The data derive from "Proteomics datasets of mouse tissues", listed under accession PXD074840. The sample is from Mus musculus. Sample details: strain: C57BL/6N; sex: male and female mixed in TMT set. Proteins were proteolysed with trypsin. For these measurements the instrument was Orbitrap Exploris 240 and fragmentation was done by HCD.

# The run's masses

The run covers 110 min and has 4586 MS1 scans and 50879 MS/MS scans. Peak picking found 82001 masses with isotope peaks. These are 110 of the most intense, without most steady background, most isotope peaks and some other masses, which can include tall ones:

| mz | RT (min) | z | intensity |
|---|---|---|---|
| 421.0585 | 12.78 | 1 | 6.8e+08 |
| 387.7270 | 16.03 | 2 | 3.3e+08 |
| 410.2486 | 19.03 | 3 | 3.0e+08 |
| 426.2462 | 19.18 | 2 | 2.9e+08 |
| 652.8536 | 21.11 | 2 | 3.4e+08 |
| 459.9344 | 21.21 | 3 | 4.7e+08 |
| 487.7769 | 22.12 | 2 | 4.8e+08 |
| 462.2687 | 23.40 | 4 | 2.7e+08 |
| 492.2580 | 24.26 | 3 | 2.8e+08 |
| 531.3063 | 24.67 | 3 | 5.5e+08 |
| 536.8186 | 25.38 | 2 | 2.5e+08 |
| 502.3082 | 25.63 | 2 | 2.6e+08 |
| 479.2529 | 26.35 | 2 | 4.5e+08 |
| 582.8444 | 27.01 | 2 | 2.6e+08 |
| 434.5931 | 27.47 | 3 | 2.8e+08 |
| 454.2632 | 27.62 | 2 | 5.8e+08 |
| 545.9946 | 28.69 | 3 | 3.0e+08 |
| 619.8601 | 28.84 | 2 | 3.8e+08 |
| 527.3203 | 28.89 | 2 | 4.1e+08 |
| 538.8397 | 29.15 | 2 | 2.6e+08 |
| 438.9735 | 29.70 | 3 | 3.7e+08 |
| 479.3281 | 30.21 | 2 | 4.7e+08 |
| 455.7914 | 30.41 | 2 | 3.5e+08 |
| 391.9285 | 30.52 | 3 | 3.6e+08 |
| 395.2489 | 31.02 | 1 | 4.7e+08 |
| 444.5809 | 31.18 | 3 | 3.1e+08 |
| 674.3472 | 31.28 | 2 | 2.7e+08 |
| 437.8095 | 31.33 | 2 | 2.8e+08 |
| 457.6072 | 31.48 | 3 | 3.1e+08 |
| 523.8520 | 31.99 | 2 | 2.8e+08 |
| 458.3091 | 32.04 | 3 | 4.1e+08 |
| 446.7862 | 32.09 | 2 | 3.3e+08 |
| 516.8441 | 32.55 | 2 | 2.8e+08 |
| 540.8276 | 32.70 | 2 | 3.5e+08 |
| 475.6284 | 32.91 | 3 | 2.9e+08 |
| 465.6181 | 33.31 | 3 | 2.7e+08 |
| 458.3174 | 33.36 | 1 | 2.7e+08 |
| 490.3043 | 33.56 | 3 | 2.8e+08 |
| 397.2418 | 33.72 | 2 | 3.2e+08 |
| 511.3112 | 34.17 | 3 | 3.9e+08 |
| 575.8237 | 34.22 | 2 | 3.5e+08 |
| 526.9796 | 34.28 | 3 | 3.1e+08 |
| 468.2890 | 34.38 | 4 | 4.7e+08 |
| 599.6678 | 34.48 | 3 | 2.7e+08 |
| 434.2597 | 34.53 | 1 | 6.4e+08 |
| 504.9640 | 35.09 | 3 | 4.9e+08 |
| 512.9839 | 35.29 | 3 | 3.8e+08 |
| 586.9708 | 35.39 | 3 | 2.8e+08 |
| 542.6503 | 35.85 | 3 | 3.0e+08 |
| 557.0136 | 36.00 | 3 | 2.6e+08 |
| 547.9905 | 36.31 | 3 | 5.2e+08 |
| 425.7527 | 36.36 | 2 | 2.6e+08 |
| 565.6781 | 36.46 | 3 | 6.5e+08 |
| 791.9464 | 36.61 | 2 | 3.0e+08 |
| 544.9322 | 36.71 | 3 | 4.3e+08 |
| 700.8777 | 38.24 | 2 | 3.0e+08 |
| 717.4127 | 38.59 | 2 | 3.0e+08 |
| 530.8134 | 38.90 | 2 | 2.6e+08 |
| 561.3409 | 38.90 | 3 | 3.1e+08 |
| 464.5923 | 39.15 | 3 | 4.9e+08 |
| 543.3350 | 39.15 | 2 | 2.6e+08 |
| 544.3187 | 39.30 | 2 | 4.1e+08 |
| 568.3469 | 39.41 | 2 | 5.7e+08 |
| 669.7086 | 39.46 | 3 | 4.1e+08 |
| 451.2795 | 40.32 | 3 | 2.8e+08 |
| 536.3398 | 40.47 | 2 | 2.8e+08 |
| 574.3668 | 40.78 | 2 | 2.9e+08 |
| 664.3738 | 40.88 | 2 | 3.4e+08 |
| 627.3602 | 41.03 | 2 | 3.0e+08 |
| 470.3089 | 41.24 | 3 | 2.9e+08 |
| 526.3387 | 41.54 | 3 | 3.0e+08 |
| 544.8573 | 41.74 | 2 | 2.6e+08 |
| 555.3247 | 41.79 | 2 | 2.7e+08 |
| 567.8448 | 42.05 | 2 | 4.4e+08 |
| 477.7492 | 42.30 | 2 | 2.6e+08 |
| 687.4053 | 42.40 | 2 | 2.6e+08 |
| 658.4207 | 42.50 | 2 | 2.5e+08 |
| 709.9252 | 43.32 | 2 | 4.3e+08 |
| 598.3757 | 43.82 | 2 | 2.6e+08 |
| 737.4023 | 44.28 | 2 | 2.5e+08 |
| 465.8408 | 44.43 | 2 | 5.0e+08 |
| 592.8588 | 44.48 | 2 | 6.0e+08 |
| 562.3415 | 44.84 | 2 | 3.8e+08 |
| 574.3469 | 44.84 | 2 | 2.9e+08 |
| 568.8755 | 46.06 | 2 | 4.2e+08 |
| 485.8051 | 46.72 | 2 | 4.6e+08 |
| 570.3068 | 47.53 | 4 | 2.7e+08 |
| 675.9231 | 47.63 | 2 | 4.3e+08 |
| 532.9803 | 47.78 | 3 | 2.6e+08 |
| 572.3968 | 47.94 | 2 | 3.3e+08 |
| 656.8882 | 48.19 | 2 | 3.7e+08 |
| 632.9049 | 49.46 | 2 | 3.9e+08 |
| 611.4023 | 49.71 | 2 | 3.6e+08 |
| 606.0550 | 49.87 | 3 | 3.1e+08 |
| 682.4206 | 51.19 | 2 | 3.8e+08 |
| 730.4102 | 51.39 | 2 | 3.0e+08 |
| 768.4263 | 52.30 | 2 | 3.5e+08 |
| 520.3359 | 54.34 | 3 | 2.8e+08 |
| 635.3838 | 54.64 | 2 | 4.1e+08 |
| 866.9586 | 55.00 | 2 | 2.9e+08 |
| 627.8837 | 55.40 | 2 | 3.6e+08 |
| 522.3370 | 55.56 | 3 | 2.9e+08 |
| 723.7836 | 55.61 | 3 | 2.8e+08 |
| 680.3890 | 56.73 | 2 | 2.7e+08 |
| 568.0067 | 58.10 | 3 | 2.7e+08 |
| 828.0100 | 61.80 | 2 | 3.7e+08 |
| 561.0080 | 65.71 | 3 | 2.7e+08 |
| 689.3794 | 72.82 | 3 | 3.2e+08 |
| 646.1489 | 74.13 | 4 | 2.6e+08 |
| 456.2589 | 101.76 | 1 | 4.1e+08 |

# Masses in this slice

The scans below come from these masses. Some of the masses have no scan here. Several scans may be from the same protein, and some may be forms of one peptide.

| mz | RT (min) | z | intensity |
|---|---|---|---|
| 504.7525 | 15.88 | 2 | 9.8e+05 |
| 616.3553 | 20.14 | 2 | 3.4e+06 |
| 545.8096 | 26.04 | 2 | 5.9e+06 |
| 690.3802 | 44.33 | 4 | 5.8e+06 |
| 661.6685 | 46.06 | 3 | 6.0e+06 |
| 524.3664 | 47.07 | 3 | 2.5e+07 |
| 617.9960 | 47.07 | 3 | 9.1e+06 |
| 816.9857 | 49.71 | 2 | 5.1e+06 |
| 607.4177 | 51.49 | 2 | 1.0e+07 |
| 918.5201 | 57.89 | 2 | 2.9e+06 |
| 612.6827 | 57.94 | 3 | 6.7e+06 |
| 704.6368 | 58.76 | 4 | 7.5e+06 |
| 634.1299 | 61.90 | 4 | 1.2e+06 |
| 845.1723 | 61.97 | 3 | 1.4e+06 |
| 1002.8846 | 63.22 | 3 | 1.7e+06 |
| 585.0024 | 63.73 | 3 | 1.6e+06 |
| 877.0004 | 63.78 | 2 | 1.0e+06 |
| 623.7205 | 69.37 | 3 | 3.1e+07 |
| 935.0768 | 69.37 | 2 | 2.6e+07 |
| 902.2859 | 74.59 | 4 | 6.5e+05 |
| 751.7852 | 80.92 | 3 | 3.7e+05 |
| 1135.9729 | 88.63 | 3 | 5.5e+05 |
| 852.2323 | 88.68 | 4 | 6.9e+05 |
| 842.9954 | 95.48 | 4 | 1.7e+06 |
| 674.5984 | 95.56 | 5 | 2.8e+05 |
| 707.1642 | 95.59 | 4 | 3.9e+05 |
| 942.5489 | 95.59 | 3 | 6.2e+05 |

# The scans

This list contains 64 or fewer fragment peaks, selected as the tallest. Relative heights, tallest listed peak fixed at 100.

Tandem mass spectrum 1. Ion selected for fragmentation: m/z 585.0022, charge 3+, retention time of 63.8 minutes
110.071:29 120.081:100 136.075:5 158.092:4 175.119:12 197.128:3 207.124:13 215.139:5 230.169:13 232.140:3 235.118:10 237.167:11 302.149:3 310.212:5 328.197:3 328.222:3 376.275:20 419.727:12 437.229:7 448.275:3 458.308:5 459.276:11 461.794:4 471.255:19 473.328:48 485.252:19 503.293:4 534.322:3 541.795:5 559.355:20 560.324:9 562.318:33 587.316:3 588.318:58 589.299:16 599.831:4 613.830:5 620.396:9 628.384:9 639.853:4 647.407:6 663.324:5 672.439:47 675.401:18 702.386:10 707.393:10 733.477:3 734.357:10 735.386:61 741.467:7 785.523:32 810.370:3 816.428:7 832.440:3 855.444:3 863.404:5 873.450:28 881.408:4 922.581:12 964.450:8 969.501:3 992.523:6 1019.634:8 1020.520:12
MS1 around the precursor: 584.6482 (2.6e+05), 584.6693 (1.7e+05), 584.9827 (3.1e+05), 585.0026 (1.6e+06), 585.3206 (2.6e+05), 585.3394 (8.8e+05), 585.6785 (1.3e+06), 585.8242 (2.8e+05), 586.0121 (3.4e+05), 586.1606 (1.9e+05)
Possible peptides:
1. (tmt)-ETEINGFLFPK(tmt), very strong
Peak labels: {"y1": 376.275, "y2": 473.328, "y2²⁺": 237.167, "y3": 620.396, "y4": 733.477, "b3": 589.299, "b4": 702.386, "b5": 816.428, "b6": 873.450, "b7": 1020.520, "b6-H2O": 855.444, "a7": 992.523, "imm F": 120.081, "tag ion": 230.169}

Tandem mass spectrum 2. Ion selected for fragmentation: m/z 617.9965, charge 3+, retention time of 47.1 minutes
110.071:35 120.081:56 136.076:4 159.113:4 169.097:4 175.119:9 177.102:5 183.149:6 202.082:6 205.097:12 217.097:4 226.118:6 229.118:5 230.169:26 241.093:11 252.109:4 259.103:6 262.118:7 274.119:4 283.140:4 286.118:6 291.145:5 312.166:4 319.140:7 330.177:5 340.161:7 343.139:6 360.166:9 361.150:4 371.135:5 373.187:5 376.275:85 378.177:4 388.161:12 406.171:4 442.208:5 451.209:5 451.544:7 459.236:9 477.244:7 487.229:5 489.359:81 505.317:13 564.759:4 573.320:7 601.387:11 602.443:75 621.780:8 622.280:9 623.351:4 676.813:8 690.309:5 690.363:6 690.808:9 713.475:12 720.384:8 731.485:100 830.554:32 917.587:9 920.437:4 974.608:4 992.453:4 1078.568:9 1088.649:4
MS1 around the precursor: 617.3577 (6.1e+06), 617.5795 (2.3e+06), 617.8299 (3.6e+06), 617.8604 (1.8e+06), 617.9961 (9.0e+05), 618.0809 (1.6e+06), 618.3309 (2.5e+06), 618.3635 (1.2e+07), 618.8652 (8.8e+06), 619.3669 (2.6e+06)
Possible peptides: unknown

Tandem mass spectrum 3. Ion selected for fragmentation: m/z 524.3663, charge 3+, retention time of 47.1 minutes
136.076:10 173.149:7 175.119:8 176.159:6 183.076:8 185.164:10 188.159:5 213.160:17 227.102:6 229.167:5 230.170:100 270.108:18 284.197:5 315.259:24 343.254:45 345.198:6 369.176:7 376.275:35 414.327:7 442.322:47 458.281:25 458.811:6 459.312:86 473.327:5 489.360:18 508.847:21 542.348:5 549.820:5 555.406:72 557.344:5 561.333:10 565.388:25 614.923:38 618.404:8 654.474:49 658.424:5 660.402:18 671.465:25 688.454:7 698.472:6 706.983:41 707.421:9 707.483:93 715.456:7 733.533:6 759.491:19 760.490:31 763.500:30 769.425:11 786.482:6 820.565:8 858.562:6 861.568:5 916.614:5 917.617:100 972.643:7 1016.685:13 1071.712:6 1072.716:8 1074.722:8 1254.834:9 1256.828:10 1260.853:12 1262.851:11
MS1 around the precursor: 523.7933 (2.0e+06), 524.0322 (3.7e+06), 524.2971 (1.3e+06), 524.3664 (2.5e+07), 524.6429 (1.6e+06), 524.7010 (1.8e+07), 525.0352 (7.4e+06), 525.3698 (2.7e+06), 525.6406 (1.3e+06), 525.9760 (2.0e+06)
Possible peptides:
1. (tmt)-IVLVPSK(tmt)K(tmt), very strong
Peak labels: {"y1": 376.275, "y2": 733.533, "y3": 820.565, "y4": 917.617, "y4²⁺": 459.312, "y5": 1016.685, "y5²⁺": 508.847, "y6²⁺": 565.388, "y7²⁺": 614.923, "b1": 343.254, "b2": 442.322, "b3": 555.406, "b4": 654.474, "a1": 315.259, "a2": 414.327, "internal VL-CO": 185.164, "internal VL": 213.160, "internal PSK(tmt)": 542.348, "tag ion": 230.170}

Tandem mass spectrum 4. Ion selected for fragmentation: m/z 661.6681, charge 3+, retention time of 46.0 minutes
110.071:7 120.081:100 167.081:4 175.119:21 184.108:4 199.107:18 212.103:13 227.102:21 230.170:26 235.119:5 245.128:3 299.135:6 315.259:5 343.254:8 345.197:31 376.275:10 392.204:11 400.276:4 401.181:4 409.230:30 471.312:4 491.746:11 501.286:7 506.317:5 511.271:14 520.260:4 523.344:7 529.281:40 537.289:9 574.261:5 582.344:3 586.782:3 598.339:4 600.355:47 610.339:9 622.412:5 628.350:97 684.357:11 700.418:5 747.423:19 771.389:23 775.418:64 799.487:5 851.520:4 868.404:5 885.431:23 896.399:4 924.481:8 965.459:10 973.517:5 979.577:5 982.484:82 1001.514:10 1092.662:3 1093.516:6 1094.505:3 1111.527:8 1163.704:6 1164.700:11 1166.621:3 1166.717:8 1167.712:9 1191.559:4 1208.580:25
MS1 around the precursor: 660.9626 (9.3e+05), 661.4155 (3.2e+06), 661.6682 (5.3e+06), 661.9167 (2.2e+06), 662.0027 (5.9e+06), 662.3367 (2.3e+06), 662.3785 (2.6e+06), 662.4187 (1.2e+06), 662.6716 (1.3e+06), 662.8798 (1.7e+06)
Possible peptides:
1. (tmt)-DPSVFPEPNSFQPHR, very strong
Peak labels: {"y1": 175.119, "y3": 409.230, "y4": 537.289, "y5": 684.357, "y6": 771.389, "y7": 885.431, "y8": 982.484, "y8²⁺": 491.746, "y9": 1111.527, "y10": 1208.580, "b1": 345.197, "b3": 529.281, "b4": 628.350, "b5": 775.418, "b7": 1001.514, "y3-NH3": 392.204, "y4-NH3": 520.260, "y7-NH3": 868.404, "y8-NH3": 965.459, "y9-H2O": 1093.516, "y9-NH3": 1094.505, "y10-NH3": 1191.559, "b3-H2O": 511.271, "b4-H2O": 610.339, "a3": 501.286, "a4": 600.355, "a5": 747.423, "a7": 973.517, "internal PN-CO": 184.108, "internal PE-CO": 199.107, "internal PN": 212.103, "internal PE": 227.102, "internal PH": 235.119, "internal FP": 245.128, "internal PNS": 299.135, "internal PNSFQ": 574.261, "imm H": 110.071, "imm F": 120.081, "tag ion": 230.170}

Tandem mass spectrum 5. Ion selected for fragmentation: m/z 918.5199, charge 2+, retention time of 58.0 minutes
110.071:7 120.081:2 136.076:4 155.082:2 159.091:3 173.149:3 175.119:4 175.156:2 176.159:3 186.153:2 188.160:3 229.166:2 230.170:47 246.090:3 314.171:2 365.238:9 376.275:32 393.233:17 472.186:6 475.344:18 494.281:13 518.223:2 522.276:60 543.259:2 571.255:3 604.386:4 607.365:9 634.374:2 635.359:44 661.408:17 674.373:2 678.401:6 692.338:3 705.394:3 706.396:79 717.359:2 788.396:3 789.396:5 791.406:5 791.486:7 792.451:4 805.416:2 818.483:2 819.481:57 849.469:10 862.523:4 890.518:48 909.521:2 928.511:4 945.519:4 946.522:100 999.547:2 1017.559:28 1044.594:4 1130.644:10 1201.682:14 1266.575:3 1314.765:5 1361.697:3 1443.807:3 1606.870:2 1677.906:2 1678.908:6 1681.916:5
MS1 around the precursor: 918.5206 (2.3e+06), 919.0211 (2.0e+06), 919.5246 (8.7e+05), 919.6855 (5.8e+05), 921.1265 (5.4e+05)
Possible peptides:
1. (tmt)-YEIALAPGMGEVK(tmt), very strong
Peak labels: {"y1": 376.275, "y2": 475.344, "y3": 604.386, "y4": 661.408, "y5": 792.451, "y6": 849.469, "y7": 946.522, "y8": 1017.559, "y9": 1130.644, "y10": 1201.682, "y11": 1314.765, "y12": 1443.807, "b1": 393.233, "b2": 522.276, "b3": 635.359, "b4": 706.396, "b5": 819.481, "b6": 890.518, "b8": 1044.594, "b11": 1361.697, "y7-H2O": 928.511, "y8-H2O": 999.547, "a1": 365.238, "a2": 494.281, "a3": 607.365, "a4": 678.401, "a5": 791.486, "a6": 862.523, "parent-H2O²⁺": 909.521, "internal PG": 155.082, "internal GMG": 246.090, "internal EIA": 314.171, "internal PGMGE": 472.186, "internal PGMGEV": 571.255, "imm Y": 136.076, "tag ion": 230.170}

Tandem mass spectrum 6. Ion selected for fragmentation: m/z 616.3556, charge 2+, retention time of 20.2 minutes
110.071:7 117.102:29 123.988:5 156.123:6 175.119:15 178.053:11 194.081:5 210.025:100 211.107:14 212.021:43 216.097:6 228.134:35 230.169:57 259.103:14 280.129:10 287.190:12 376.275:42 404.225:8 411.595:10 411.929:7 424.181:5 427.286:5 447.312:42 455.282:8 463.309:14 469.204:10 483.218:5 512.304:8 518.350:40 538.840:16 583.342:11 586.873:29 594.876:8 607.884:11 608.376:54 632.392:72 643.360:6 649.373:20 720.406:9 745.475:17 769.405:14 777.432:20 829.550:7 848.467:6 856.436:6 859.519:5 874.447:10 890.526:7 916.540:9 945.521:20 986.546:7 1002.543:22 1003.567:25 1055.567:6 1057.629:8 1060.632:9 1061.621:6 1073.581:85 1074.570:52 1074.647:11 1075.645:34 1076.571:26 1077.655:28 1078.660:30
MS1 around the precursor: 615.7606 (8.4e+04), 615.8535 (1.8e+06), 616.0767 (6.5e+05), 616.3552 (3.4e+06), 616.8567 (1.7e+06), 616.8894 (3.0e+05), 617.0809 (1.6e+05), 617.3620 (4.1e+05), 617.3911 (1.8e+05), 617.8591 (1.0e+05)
Possible peptides:
1. (tmt)-GPQESQK(tmt), moderate
2. (tmt)-GPQEQSK(tmt), very weak
These differ by one swap of neighbours.
Peak labels (first sequence): {"y1": 376.275, "y4": 720.406, "y5": 848.467, "y6": 945.521, "b1": 287.190, "b3": 512.304, "b6": 856.436, "tag ion": 230.169}

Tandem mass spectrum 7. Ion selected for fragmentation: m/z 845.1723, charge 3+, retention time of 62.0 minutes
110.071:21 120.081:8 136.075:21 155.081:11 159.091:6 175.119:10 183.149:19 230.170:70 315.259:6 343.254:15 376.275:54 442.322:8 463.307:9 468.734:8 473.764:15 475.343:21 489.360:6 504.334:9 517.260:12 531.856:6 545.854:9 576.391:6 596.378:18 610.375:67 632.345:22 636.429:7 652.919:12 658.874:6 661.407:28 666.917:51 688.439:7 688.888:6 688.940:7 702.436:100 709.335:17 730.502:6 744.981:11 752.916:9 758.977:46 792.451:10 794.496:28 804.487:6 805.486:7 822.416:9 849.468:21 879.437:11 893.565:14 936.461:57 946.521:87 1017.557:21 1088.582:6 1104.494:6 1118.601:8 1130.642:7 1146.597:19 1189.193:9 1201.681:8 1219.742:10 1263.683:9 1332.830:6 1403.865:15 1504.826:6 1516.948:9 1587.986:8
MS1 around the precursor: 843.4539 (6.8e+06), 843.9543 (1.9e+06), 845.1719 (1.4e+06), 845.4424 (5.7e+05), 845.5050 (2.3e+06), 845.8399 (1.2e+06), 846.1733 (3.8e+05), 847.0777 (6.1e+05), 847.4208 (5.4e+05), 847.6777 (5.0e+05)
Relative to scan 5, the neutral mass is about 697.47 Da heavier. The peaks in common include scan 5's y2, y4, y5, y6, y7, y8, y9 and y10. Shifted by that mass: that scan's b2 to 1219.742 (b6 here), b3 to 1332.830 (b7 here), b4 to 1403.865 (b8 here), b5 to 1516.948 (b9 here), b6 to 1587.986 (b10 here).
Possible peptides:
1. (tmt)-LVQK(tmt)YEIALAPGMGEVK(tmt), very strong
Peak labels: {"y1": 376.275, "y2": 475.343, "y4": 661.407, "y5": 792.451, "y6": 849.468, "y7": 946.521, "y7²⁺": 473.764, "y8": 1017.557, "y9": 1130.642, "y10": 1201.681, "b1": 343.254, "b2": 442.322, "b5²⁺": 545.854, "b6": 1219.742, "b6²⁺": 610.375, "b7": 1332.830, "b7²⁺": 666.917, "b8": 1403.865, "b8²⁺": 702.436, "b9": 1516.948, "b9²⁺": 758.977, "b10": 1587.986, "b10²⁺": 794.496, "a1": 315.259, "internal PG": 155.081, "imm Y": 136.075, "tag ion": 230.170}
Likely also present: (tmt)-LK(tmt)GEMMDLQHGSLFLK(tmt)/3 at m/z 845.49, with y2 489.360, y3 636.429, y6 893.565, b7 1263.683, b9 1504.826

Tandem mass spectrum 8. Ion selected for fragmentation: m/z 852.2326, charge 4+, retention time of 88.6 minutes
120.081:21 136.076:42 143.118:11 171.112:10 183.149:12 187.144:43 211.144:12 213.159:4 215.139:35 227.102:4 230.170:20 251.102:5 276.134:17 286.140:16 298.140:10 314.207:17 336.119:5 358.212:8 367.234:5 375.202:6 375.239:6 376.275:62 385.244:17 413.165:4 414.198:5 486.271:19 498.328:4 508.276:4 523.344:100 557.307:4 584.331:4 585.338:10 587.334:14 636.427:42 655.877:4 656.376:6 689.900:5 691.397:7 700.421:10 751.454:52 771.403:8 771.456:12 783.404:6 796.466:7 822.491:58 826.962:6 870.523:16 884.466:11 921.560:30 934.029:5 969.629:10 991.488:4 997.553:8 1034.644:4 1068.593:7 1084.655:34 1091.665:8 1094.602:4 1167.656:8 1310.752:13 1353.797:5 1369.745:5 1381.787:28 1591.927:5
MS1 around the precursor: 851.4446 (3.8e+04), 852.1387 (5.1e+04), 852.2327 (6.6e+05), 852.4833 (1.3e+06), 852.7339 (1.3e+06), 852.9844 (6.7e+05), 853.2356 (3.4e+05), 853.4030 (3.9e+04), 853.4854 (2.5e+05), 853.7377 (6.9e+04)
Possible peptides:
1. TIVAINK(tmt)DPEAPIFQVADYGIVADLFK(tmt), very strong
Peak labels: {"y1": 376.275, "y2": 523.344, "y3": 636.427, "y4": 751.454, "y5": 822.491, "y6": 921.560, "y7": 1034.644, "y8": 1091.665, "y10": 1369.745, "b2": 215.139, "b3": 314.207, "b4": 385.244, "b5": 498.328, "b7": 969.629, "b8": 1084.655, "b10": 1310.752, "b10²⁺": 655.877, "b11": 1381.787, "b11²⁺": 691.397, "b13": 1591.927, "b13²⁺": 796.466, "b15²⁺": 934.029, "b4-H2O": 367.234, "a2": 187.144, "a11": 1353.797, "internal VA-CO": 143.118, "internal VA": 171.112, "internal PI-CO": 183.149, "internal PI": 211.144, "internal IV": 213.159, "internal PE": 227.102, "internal FQ": 276.134, "internal VAD": 286.140, "internal PEA": 298.140, "internal DYG": 336.119, "internal PIF": 358.212, "internal FQV": 375.202, "internal DPEA": 413.165, "internal QVAD": 414.198, "internal PIFQ": 486.271, "internal PEAPI": 508.276, "internal PIFQV": 585.338, "internal NK(tmt)D": 587.334, "internal PIFQVA": 656.376, "internal INK(tmt)D": 700.421, "imm F": 120.081, "imm Y": 136.076, "tag ion": 230.170}

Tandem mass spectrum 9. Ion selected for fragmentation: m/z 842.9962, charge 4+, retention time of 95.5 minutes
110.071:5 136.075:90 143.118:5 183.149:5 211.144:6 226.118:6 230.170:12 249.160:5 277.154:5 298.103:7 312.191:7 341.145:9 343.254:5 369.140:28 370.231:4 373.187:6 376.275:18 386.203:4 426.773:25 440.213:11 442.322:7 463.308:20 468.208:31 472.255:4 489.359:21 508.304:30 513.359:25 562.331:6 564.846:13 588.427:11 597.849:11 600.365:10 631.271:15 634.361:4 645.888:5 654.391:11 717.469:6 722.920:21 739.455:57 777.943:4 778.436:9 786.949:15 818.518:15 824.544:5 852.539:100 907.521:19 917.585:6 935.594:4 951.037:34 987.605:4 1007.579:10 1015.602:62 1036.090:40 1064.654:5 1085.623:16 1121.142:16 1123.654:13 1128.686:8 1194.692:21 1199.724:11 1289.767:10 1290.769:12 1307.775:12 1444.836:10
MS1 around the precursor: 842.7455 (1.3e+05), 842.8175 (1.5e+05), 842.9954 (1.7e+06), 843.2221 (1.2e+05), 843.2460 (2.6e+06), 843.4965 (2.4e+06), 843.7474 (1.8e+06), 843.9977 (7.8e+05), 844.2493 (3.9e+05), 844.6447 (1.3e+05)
Possible peptides:
1. (tmt)-IVAPELYIAVGISGAIQHLAGMK(tmt)DSK(tmt), very strong
Peak labels: {"y1": 376.275, "y2": 463.308, "y4": 935.594, "y6": 1123.654, "y6²⁺": 562.331, "y7": 1194.692, "y7²⁺": 597.849, "y8": 1307.775, "y8²⁺": 654.391, "y9": 1444.836, "y9²⁺": 722.920, "y10²⁺": 786.949, "y13²⁺": 907.521, "y14²⁺": 951.037, "y14³⁺": 634.361, "y15²⁺": 1007.579, "y16²⁺": 1036.090, "y17²⁺": 1085.623, "y18²⁺": 1121.142, "b1": 343.254, "b2": 442.322, "b3": 513.359, "b5": 739.455, "b6": 852.539, "b7": 1015.602, "b8": 1128.686, "b9": 1199.724, "y4-H2O": 917.585, "y8-H2O": 1289.767, "y10-H2O²⁺": 777.943, "y10-NH3²⁺": 778.436, "a6": 824.544, "a7": 987.605, "internal LY-CO": 249.160, "internal LY": 277.154, "imm H": 110.071, "imm Y": 136.075, "tag ion": 230.170, "y8-H2O isotope": 1290.769}

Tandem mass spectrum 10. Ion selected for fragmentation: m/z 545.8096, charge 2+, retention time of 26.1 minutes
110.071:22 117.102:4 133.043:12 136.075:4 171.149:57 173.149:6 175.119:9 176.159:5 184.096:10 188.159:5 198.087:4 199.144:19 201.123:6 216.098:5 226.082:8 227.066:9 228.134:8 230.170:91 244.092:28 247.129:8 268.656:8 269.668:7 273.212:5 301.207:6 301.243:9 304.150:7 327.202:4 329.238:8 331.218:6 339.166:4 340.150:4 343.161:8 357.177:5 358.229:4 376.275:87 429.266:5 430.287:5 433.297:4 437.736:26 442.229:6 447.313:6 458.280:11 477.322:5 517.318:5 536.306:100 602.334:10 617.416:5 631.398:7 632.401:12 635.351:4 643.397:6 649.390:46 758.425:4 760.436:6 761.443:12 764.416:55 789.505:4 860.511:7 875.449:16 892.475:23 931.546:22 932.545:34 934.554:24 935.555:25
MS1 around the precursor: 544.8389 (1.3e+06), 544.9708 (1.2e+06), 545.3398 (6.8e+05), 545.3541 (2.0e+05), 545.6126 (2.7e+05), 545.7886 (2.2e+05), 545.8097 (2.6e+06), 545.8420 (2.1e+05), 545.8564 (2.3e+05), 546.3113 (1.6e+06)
Possible peptides:
1. VVQDLC(cam)K(tmt), very strong
Peak labels: {"y1": 376.275, "y2": 536.306, "y3": 649.390, "y4": 764.416, "y5": 892.475, "b2": 199.144, "b3": 327.202, "b4": 442.229, "y5-NH3": 875.449, "y5-H2O²⁺": 437.736, "a2": 171.149, "internal QD-CO": 216.098, "internal VQ": 228.134, "internal QD": 244.092, "internal VQD": 343.161, "internal QDL": 357.177, "imm C(cam)": 133.043, "tag ion": 230.170}

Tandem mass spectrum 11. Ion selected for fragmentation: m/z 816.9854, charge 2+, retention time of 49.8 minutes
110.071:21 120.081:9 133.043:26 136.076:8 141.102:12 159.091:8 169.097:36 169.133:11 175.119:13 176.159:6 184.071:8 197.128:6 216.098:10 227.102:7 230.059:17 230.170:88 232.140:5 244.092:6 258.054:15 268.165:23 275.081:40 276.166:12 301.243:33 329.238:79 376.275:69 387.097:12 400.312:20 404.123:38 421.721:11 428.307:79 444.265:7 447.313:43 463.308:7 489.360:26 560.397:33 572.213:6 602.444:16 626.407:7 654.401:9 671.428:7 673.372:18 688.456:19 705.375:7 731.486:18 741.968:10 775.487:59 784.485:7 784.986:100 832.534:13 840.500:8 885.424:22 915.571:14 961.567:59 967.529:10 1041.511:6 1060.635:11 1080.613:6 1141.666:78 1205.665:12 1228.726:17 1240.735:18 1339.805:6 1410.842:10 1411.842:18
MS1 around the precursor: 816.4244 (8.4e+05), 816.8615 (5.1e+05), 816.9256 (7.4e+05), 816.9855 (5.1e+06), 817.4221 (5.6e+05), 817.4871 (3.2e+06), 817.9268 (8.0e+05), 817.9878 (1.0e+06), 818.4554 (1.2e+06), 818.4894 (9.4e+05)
Possible peptides:
1. (tmt)-VVPEM(ox)TEILK(tmt), very strong
Peak labels: {"y1": 376.275, "y2": 489.360, "y3": 602.444, "y4": 731.486, "y5": 832.534, "y8": 1205.665, "b1": 329.238, "b2": 428.307, "b4": 654.401, "y6-CH4SO": 915.571, "y6-H2O": 961.567, "y8-CH4SO": 1141.666, "y9-CH4SO": 1240.735, "b7-CH4SO": 967.529, "b8-CH4SO": 1080.613, "a1": 301.243, "a2": 400.312, "a4": 626.407, "parent-CH4SO²⁺": 784.986, "tag ion": 230.170}

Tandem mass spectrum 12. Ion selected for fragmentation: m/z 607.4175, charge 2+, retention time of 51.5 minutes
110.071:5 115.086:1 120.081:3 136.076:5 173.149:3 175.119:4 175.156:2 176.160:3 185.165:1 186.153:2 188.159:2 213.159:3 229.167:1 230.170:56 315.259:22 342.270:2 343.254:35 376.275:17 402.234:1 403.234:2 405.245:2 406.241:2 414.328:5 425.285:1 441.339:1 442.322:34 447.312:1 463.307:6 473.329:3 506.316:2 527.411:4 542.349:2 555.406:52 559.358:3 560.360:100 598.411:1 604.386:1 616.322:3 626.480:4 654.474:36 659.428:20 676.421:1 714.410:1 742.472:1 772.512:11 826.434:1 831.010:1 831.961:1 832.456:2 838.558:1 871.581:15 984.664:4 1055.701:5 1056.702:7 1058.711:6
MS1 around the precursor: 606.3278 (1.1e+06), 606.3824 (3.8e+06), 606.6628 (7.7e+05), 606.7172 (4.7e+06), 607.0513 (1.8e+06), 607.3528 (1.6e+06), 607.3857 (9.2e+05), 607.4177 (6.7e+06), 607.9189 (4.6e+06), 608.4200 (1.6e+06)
Relative to scan 3, the neutral mass is about 357.26 Da lighter. The peaks in common include scan 3's b1, b2, b3, b4 and y1. Shifted by that mass: that scan's y3 to 463.307 (y2 here), y4 to 560.360 (y3 here), y5 to 659.428 (y4 here).
Possible peptides:
1. (tmt)-IVLVPSK(tmt), very strong
Peak labels: {"y1": 376.275, "y2": 463.307, "y3": 560.360, "y4": 659.428, "y5": 772.512, "y6": 871.581, "b1": 343.254, "b2": 442.322, "b3": 555.406, "b4": 654.474, "b6": 838.558, "y3-H2O": 542.349, "a1": 315.259, "a2": 414.328, "a3": 527.411, "a4": 626.480, "parent-H2O²⁺": 598.411, "internal VL-CO": 185.165, "internal VL": 213.159, "tag ion": 230.170}

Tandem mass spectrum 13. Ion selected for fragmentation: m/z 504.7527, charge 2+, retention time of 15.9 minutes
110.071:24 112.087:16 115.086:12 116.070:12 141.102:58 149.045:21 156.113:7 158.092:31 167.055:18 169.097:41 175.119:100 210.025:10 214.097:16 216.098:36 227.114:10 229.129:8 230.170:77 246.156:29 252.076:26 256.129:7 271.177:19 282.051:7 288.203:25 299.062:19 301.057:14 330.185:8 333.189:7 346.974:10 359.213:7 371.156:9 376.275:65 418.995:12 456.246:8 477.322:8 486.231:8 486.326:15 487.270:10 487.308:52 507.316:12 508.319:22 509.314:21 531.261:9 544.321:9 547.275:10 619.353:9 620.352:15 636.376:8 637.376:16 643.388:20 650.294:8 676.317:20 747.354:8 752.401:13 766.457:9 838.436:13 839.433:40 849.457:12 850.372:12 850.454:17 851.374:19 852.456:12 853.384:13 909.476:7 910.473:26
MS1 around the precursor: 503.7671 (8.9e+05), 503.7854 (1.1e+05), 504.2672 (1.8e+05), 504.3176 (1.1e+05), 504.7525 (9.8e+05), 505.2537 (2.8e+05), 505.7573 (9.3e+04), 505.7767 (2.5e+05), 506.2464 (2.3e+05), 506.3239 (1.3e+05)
Possible peptides:
1. (tmt)-EGMEASR, strong
Peak labels: {"y1": 175.119, "y3": 333.189, "y6": 650.294, "b1": 359.213, "b3": 547.275, "b4": 676.317, "b5": 747.354, "y1-NH3": 158.092, "imm R-NH3": 112.087, "tag ion": 230.170}

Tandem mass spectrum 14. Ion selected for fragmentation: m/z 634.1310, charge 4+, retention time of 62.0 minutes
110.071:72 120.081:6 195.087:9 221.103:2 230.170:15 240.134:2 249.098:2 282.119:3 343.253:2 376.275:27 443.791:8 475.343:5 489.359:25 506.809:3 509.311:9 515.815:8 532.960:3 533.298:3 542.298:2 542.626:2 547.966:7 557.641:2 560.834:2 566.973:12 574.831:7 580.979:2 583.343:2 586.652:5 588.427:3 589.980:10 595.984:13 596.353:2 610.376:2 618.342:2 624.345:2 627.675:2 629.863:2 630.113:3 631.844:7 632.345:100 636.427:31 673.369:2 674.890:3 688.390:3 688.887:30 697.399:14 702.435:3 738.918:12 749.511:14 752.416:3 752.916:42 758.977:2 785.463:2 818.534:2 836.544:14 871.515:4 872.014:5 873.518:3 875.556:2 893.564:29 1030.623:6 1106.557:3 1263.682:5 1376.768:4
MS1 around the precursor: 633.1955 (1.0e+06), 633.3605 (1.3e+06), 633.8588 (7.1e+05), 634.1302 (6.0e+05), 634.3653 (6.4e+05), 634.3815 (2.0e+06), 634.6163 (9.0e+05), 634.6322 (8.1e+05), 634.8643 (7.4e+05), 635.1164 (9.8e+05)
Same neutral mass as scan 7, in a different charge state and at about the same time. Recurring here: that scan's b1, b6²⁺, b8²⁺, b9²⁺, y1 and y2.
Possible peptides:
1. (tmt)-LVQK(tmt)YEIALAPGMGEVK(tmt), strong
Peak labels: {"y1": 376.275, "y2": 475.343, "b1": 343.253, "b6²⁺": 610.376, "b8²⁺": 702.435, "b9²⁺": 758.977, "tag ion": 230.170}
Likely also present: (tmt)-LK(tmt)GEMMDLQHGSLFLK(tmt)/4 at m/z 634.37, with y2 489.359, y3 636.427, y4 749.511, y5 836.544, y6 893.564, y7 1030.623, b7 1263.682, b8 1376.768

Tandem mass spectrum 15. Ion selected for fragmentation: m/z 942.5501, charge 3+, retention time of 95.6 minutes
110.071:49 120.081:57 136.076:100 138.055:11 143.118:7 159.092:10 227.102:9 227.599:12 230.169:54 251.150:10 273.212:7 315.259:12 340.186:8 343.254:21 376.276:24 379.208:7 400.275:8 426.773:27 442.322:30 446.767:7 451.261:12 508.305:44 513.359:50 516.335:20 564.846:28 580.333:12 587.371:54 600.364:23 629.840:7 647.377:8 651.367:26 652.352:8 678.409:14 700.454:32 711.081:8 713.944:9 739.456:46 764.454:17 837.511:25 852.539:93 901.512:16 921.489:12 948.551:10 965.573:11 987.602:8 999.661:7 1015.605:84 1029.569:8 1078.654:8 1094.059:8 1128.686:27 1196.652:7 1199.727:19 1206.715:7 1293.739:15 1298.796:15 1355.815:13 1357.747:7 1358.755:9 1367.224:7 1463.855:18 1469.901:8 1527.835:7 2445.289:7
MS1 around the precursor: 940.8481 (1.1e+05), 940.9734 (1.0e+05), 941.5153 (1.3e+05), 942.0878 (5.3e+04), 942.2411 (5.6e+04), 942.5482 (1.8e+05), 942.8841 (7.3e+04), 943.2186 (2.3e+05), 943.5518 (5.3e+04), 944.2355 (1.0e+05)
Against scan 9, the neutral mass is about 543.33 Da lighter. Recurring here: that scan's b2, b3, b5, b6, b7, b8, b9 and y1. Moved by the same mass, divided by the ion's charge: that scan's y6 to 580.333 (y3 here), y7 to 651.367 (y4 here), y8 to 764.454 (y5 here), y9 to 901.512 (y6 here), y9²⁺ to 451.261 (y6²⁺ here).
Possible peptides:
1. (tmt)-IVAPELYIAVGISGAIQHLAGM(ox)K(tmt), very strong
Peak labels: {"y1": 376.276, "y3": 580.333, "y4": 651.367, "y5": 764.454, "y6": 901.512, "y6²⁺": 451.261, "y7": 1029.569, "y11": 1357.747, "b1": 343.254, "b2": 442.322, "b3": 513.359, "b5": 739.456, "b6": 852.539, "b7": 1015.605, "b8": 1128.686, "b9": 1199.727, "b10": 1298.796, "b11": 1355.815, "y3-CH4SO": 516.335, "y4-CH4SO": 587.371, "y5-CH4SO": 700.454, "y6-CH4SO": 837.511, "y7-CH4SO": 965.573, "y8-CH4SO": 1078.654, "y10-CH4SO": 1206.715, "y11-CH4SO": 1293.739, "y13-CH4SO": 1463.855, "a1": 315.259, "a7": 987.602, "internal PE": 227.102, "internal HL": 251.150, "internal PEL": 340.186, "internal IQH": 379.208, "imm H": 110.071, "imm Y": 136.076, "tag ion": 230.169, "y11 isotope": 1358.755}

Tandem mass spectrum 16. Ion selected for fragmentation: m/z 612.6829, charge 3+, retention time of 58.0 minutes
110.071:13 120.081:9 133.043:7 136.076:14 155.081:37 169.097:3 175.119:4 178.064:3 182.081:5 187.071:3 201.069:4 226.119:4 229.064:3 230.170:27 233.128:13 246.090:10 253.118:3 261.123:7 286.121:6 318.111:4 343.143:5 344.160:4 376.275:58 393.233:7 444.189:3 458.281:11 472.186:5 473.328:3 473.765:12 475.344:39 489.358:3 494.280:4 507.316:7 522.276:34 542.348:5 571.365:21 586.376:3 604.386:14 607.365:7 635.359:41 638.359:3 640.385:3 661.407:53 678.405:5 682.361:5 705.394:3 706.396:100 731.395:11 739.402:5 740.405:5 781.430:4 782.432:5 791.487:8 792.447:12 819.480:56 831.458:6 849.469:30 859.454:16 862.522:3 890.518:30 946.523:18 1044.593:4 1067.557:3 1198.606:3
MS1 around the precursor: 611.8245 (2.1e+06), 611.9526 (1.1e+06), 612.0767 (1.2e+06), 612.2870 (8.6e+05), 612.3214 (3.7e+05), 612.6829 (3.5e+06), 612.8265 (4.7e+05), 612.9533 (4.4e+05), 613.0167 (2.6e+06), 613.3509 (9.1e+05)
Same neutral mass as scan 5, at another charge and at about the same time. Recurring here: scan 5's b8, y1, y2, y3, y4, y5, y6 and y7.
Possible peptides:
1. (tmt)-YEIALAPGMGEVK(tmt), very strong
Peak labels: {"y1": 376.275, "y2": 475.344, "y3": 604.386, "y4": 661.407, "y5": 792.447, "y6": 849.469, "y7": 946.523, "y7²⁺": 473.765, "b1": 393.233, "b2": 522.276, "b3": 635.359, "b4": 706.396, "b5": 819.480, "b6": 890.518, "b8": 1044.593, "y3-H2O": 586.376, "y6-H2O": 831.458, "a2": 494.280, "a3": 607.365, "a4": 678.405, "a5": 791.487, "a6": 862.522, "internal PG": 155.081, "internal AP": 169.097, "internal GE": 187.071, "internal APG": 226.119, "internal GMG": 246.090, "internal PGM": 286.121, "internal MGE": 318.111, "internal PGMG": 343.143, "internal PGMGE": 472.186, "imm Y": 136.076, "tag ion": 230.170}

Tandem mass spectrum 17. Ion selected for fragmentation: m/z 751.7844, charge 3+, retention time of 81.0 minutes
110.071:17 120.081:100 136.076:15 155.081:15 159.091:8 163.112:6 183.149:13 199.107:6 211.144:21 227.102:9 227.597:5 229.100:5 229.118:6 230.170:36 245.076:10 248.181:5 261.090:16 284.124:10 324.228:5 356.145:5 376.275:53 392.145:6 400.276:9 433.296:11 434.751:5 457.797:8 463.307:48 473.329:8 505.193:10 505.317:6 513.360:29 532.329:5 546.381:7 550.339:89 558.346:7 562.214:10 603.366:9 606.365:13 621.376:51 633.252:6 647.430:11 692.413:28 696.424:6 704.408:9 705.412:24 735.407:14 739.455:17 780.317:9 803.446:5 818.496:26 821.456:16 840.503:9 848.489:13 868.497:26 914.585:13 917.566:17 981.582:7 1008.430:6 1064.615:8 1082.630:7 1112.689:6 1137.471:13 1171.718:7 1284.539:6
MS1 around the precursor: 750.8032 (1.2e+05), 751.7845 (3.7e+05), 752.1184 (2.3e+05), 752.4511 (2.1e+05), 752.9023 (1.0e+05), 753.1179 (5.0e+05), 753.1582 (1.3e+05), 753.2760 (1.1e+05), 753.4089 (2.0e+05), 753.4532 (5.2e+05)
Possible peptides:
1. (tmt)-GLLPEELTPLILETQ(deam)K(tmt), very strong
Peak labels: {"y1": 376.275, "y2": 505.317, "y3": 606.365, "y4": 735.407, "y5": 848.489, "y8": 1171.718, "b2": 400.276, "b3": 513.360, "b5": 739.455, "b6": 868.497, "b7": 981.582, "b8": 1082.630, "b8-H2O": 1064.615, "a6": 840.503, "internal LLP": 324.228, "internal PEE": 356.145, "tag ion": 230.170}

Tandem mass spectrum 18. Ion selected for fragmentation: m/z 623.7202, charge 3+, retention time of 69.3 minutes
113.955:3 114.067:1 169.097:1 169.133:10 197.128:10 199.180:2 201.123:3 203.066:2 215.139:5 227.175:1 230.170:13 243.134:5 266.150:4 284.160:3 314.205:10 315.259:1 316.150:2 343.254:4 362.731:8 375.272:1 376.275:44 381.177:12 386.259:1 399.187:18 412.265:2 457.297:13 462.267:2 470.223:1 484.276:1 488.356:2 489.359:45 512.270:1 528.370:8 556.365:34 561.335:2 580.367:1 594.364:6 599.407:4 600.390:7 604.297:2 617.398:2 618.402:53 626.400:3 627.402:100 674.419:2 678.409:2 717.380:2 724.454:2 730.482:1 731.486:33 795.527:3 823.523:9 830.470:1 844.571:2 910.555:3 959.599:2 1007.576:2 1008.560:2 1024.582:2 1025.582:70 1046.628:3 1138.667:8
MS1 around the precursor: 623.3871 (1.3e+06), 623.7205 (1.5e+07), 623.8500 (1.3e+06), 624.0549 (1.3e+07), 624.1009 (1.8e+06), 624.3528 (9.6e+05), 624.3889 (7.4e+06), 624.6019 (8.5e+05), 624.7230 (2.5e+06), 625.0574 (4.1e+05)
Possible peptides:
1. (tmt)-LNVAPVSDIIEIK(tmt), very strong
Peak labels: {"y1": 376.275, "y2": 489.359, "y3": 618.402, "y4": 731.486, "y5": 844.571, "y6": 959.599, "y7": 1046.628, "b1": 343.254, "b2": 457.297, "b3": 556.365, "b4": 627.402, "b5": 724.454, "b6": 823.523, "b7": 910.555, "b8": 1025.582, "b9": 1138.667, "y3-H2O": 600.390, "b8-H2O": 1007.576, "b8-NH3": 1008.560, "a1": 315.259, "a3": 528.370, "a4": 599.407, "a6": 795.527, "internal AP": 169.097, "internal PV-CO": 169.133, "internal PV": 197.128, "internal II-CO": 199.180, "internal SD": 203.066, "internal IE-CO": 215.139, "internal II": 227.175, "internal IE": 243.134, "internal PVS-H2O": 266.150, "internal PVS": 284.160, "internal SDI": 316.150, "internal PVSD": 399.187, "internal PVSDI": 512.270, "tag ion": 230.170}

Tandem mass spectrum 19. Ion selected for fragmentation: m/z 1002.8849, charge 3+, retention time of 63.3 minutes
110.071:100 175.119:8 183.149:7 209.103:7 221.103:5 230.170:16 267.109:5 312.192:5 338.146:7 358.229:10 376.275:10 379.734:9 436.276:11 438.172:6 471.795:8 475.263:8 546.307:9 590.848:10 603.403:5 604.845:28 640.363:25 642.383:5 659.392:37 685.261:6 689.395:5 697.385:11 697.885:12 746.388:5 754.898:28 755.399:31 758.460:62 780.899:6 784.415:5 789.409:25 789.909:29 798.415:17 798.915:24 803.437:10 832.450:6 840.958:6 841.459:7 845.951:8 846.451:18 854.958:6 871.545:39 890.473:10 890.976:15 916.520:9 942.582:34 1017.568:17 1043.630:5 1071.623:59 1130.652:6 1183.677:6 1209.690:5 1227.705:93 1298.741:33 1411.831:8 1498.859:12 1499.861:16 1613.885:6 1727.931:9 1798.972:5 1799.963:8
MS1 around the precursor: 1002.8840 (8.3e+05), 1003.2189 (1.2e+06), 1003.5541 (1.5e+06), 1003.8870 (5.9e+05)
Possible peptides:
1. (tmt)-QSTLVIAEHANDSLAPITLNTITAAGR, very strong
Peak labels: {"y1": 175.119, "y5": 475.263, "y7": 689.395, "y8": 803.437, "y9": 916.520, "y10": 1017.568, "y11": 1130.652, "y12": 1227.705, "y13": 1298.741, "y14": 1411.831, "y15": 1498.859, "y16": 1613.885, "y17": 1727.931, "y18": 1798.972, "b1": 358.229, "b3": 546.307, "b4": 659.392, "b5": 758.460, "b6": 871.545, "b7": 942.582, "b8": 1071.623, "b9²⁺": 604.845, "b10²⁺": 640.363, "b11²⁺": 697.385, "b12²⁺": 754.898, "b13²⁺": 798.415, "b14²⁺": 854.958, "b15²⁺": 890.473, "y12-H2O": 1209.690, "y18-H2O²⁺": 890.976, "b12-NH3²⁺": 746.388, "b13-H2O²⁺": 789.409, "b14-H2O²⁺": 845.951, "b14-NH3²⁺": 846.451, "a8": 1043.630, "internal HA": 209.103, "internal EH": 267.109, "internal PIT": 312.192, "internal AEH": 338.146, "internal HAND": 438.172, "imm H": 110.071, "tag ion": 230.170, "b11²⁺ isotope": 697.885, "b12²⁺ isotope": 755.399, "b13-H2O²⁺ isotope": 789.909, "b13²⁺ isotope": 798.915, "y15 isotope": 1499.861, "y18 isotope": 1799.963}

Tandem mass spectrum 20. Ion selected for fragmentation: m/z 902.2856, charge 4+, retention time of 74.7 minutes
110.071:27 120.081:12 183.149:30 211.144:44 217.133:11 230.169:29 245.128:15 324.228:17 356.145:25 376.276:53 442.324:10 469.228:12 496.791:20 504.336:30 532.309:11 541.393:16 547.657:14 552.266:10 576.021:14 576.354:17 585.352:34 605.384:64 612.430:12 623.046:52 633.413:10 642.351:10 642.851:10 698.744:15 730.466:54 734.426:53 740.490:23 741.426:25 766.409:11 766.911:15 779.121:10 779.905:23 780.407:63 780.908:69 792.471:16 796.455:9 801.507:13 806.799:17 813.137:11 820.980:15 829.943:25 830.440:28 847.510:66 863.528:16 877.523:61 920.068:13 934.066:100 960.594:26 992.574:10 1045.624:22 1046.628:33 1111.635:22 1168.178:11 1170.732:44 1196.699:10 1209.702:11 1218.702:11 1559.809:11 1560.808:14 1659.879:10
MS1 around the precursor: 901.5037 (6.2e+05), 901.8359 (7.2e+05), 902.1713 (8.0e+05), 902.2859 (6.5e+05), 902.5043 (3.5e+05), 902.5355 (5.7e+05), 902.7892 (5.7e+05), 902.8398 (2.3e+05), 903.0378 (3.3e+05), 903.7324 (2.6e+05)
Possible peptides:
1. (tmt)-VLVAQHDAYK(tmt)GLLPEELTPLILETQK(tmt), very strong
Peak labels: {"y1": 376.276, "y2": 504.336, "y3": 605.384, "y4": 734.426, "y5": 847.510, "y6": 960.594, "y8": 1170.732, "b2": 442.324, "b3": 541.393, "b4": 612.430, "b5": 740.490, "b7": 992.574, "b7²⁺": 496.791, "b8²⁺": 532.309, "b10²⁺": 792.471, "b11²⁺": 820.980, "b11³⁺": 547.657, "b12²⁺": 877.523, "b12³⁺": 585.352, "b13²⁺": 934.066, "b13³⁺": 623.046, "b16²⁺": 1111.635, "b16³⁺": 741.426, "b17²⁺": 1168.178, "b17³⁺": 779.121, "b18²⁺": 1218.702, "b18-H2O²⁺": 1209.702, "internal LP-CO": 183.149, "internal LP": 211.144, "internal LLP": 324.228, "internal PEE": 356.145, "internal LPEE": 469.228, "imm H": 110.071, "tag ion": 230.169}

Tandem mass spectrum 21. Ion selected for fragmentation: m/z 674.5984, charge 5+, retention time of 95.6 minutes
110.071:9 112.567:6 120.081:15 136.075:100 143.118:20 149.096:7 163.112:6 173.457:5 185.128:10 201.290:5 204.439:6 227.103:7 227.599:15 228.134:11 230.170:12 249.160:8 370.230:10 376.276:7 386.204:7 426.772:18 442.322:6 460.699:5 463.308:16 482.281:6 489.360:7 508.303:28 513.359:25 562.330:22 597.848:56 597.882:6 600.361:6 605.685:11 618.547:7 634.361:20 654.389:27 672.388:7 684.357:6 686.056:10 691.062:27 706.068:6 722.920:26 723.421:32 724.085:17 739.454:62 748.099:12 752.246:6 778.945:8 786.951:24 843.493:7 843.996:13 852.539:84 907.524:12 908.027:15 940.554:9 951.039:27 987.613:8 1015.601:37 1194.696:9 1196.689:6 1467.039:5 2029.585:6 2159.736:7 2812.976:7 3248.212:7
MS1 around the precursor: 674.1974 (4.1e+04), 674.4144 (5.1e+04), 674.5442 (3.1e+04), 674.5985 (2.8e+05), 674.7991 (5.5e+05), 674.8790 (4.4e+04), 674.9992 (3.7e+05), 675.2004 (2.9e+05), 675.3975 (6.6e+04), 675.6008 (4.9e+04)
Same neutral mass as scan 9, at another charge and at about the same time. Shared peaks include scan 9's y7, y7²⁺, y8²⁺, y9²⁺, y10²⁺, y13²⁺, y14²⁺ and y14³⁺.
Possible peptides:
1. (tmt)-IVAPELYIAVGISGAIQHLAGMK(tmt)DSK(tmt), very strong
Peak labels: {"y1": 376.276, "y2": 463.308, "y6²⁺": 562.330, "y7": 1194.696, "y7²⁺": 597.848, "y8²⁺": 654.389, "y9²⁺": 722.920, "y9³⁺": 482.281, "y10²⁺": 786.951, "y11²⁺": 843.493, "y13²⁺": 907.524, "y14²⁺": 951.039, "y14³⁺": 634.361, "y16³⁺": 691.062, "y17³⁺": 724.085, "b2": 442.322, "b3": 513.359, "b5": 739.454, "b6": 852.539, "b7": 1015.601, "a7": 987.613, "internal IA": 185.128, "internal PE": 227.103, "internal AVG": 228.134, "imm H": 110.071, "imm Y": 136.075, "tag ion": 230.170, "y9²⁺ isotope": 723.421, "y11²⁺ isotope": 843.996, "y13²⁺ isotope": 908.027}

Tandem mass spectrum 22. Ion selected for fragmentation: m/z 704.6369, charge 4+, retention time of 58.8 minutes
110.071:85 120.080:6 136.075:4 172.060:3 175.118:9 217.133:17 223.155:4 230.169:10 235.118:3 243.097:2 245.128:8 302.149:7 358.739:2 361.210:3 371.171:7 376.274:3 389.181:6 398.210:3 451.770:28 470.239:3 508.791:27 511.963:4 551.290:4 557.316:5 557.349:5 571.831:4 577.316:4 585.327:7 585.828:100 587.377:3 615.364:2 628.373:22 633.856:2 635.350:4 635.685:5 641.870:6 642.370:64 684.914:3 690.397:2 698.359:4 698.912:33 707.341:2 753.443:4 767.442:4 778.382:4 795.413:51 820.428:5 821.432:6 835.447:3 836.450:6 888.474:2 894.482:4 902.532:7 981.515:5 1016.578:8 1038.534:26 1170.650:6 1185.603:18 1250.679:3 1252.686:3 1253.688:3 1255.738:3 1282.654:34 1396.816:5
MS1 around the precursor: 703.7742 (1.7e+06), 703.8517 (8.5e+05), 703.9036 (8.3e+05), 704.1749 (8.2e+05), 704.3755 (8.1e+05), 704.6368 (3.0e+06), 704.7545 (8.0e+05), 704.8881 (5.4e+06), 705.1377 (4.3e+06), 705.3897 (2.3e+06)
Possible peptides:
1. (tmt)-K(tmt)EADNPGILHPFGSVPFGYGVR, very strong
Peak labels: {"y1": 175.118, "y5": 551.290, "y6": 698.359, "y7": 795.413, "y7²⁺": 398.210, "y8": 894.482, "y9": 981.515, "y10": 1038.534, "y11": 1185.603, "y12": 1282.654, "b2²⁺": 358.739, "b4": 902.532, "b4²⁺": 451.770, "b5": 1016.578, "b5²⁺": 508.791, "b6²⁺": 557.316, "b7": 1170.650, "b7²⁺": 585.828, "b8²⁺": 642.370, "b9": 1396.816, "b9²⁺": 698.912, "b10²⁺": 767.442, "b10³⁺": 511.963, "y7-NH3": 778.382, "b7-NH3²⁺": 577.316, "b8-NH3²⁺": 633.856, "b9-NH3²⁺": 690.397, "internal PF-CO": 217.133, "internal HP": 235.118, "internal PF": 245.128, "internal PFG": 302.149, "internal PFGS": 389.181, "internal PGILHP": 615.364, "imm H": 110.071, "imm F": 120.080, "imm Y": 136.075, "tag ion": 230.169}

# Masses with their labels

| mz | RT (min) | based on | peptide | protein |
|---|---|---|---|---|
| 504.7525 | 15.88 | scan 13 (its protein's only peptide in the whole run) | (tmt)-EGMEASR | Dcaf11 (rests on one peptide) |
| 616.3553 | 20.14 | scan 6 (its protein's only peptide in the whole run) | (tmt)-GPQESQK(tmt) (uncertain) | Fbxo40, if the peptide is right (rests on one peptide) |
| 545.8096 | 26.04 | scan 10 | VVQDLC(cam)K(tmt) | Etfa |
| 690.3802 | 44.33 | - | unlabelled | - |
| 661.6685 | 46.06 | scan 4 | (tmt)-DPSVFPEPNSFQPHR | Cyp27a1 |
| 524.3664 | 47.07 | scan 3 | (tmt)-IVLVPSK(tmt)K(tmt) | Cyp27a1 |
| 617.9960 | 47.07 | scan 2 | unlabelled | - |
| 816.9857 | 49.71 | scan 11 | (tmt)-VVPEM(ox)TEILK(tmt) | Etfa |
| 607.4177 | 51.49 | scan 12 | (tmt)-IVLVPSK(tmt) | Cyp27a1 (or a close relative) |
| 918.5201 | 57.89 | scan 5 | (tmt)-YEIALAPGMGEVK(tmt) | Cyp27a1 |
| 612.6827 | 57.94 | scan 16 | (tmt)-YEIALAPGMGEVK(tmt) | Cyp27a1 |
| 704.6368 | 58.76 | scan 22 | (tmt)-K(tmt)EADNPGILHPFGSVPFGYGVR | Cyp27a1 |
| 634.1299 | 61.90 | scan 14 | (tmt)-LVQK(tmt)YEIALAPGMGEVK(tmt) | Cyp27a1 |
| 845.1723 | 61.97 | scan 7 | (tmt)-LVQK(tmt)YEIALAPGMGEVK(tmt) | Cyp27a1 |
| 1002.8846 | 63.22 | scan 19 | (tmt)-QSTLVIAEHANDSLAPITLNTITAAGR | Etfa |
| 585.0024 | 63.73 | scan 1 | (tmt)-ETEINGFLFPK(tmt) | Cyp27a1 |
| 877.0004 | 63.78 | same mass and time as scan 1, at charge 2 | (tmt)-ETEINGFLFPK(tmt) | Cyp27a1 |
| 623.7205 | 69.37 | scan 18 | (tmt)-LNVAPVSDIIEIK(tmt) | Etfa |
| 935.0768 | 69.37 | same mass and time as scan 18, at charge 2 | (tmt)-LNVAPVSDIIEIK(tmt) | Etfa |
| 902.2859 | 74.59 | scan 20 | (tmt)-VLVAQHDAYK(tmt)GLLPEELTPLILETQK(tmt) | Etfa |
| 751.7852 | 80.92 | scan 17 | (tmt)-GLLPEELTPLILETQ(deam)K(tmt) | Etfa |
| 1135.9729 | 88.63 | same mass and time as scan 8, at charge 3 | TIVAINK(tmt)DPEAPIFQVADYGIVADLFK(tmt) | Etfa |
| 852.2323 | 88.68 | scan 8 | TIVAINK(tmt)DPEAPIFQVADYGIVADLFK(tmt) | Etfa |
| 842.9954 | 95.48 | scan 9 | (tmt)-IVAPELYIAVGISGAIQHLAGMK(tmt)DSK(tmt) | Etfa |
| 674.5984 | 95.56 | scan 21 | (tmt)-IVAPELYIAVGISGAIQHLAGMK(tmt)DSK(tmt) | Etfa |
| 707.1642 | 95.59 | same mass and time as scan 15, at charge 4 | (tmt)-IVAPELYIAVGISGAIQHLAGM(ox)K(tmt) | Etfa |
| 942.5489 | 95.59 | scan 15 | (tmt)-IVAPELYIAVGISGAIQHLAGM(ox)K(tmt) | Etfa |

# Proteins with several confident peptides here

- Scans 1, 3, 4, 5, 7, 12, 14, 16 and 22: 7 peptides of Sterol 26-hydroxylase, mitochondrial (Cyp27a1, Q9DBG1). These scans cover residues 413-423, 437-451, 456-477, 496-512 and 517-524 of its 533 residues. 1 of the peptides could also come from a close relative.
- Scans 8, 9, 10, 11, 15, 17, 18, 19, 20 and 21: 9 peptides of Electron transfer flavoprotein subunit alpha, mitochondrial (Etfa, Q99LC5). These scans cover residues 20-46, 63-69, 76-101, 127-139 and 269-331 of its 333 residues.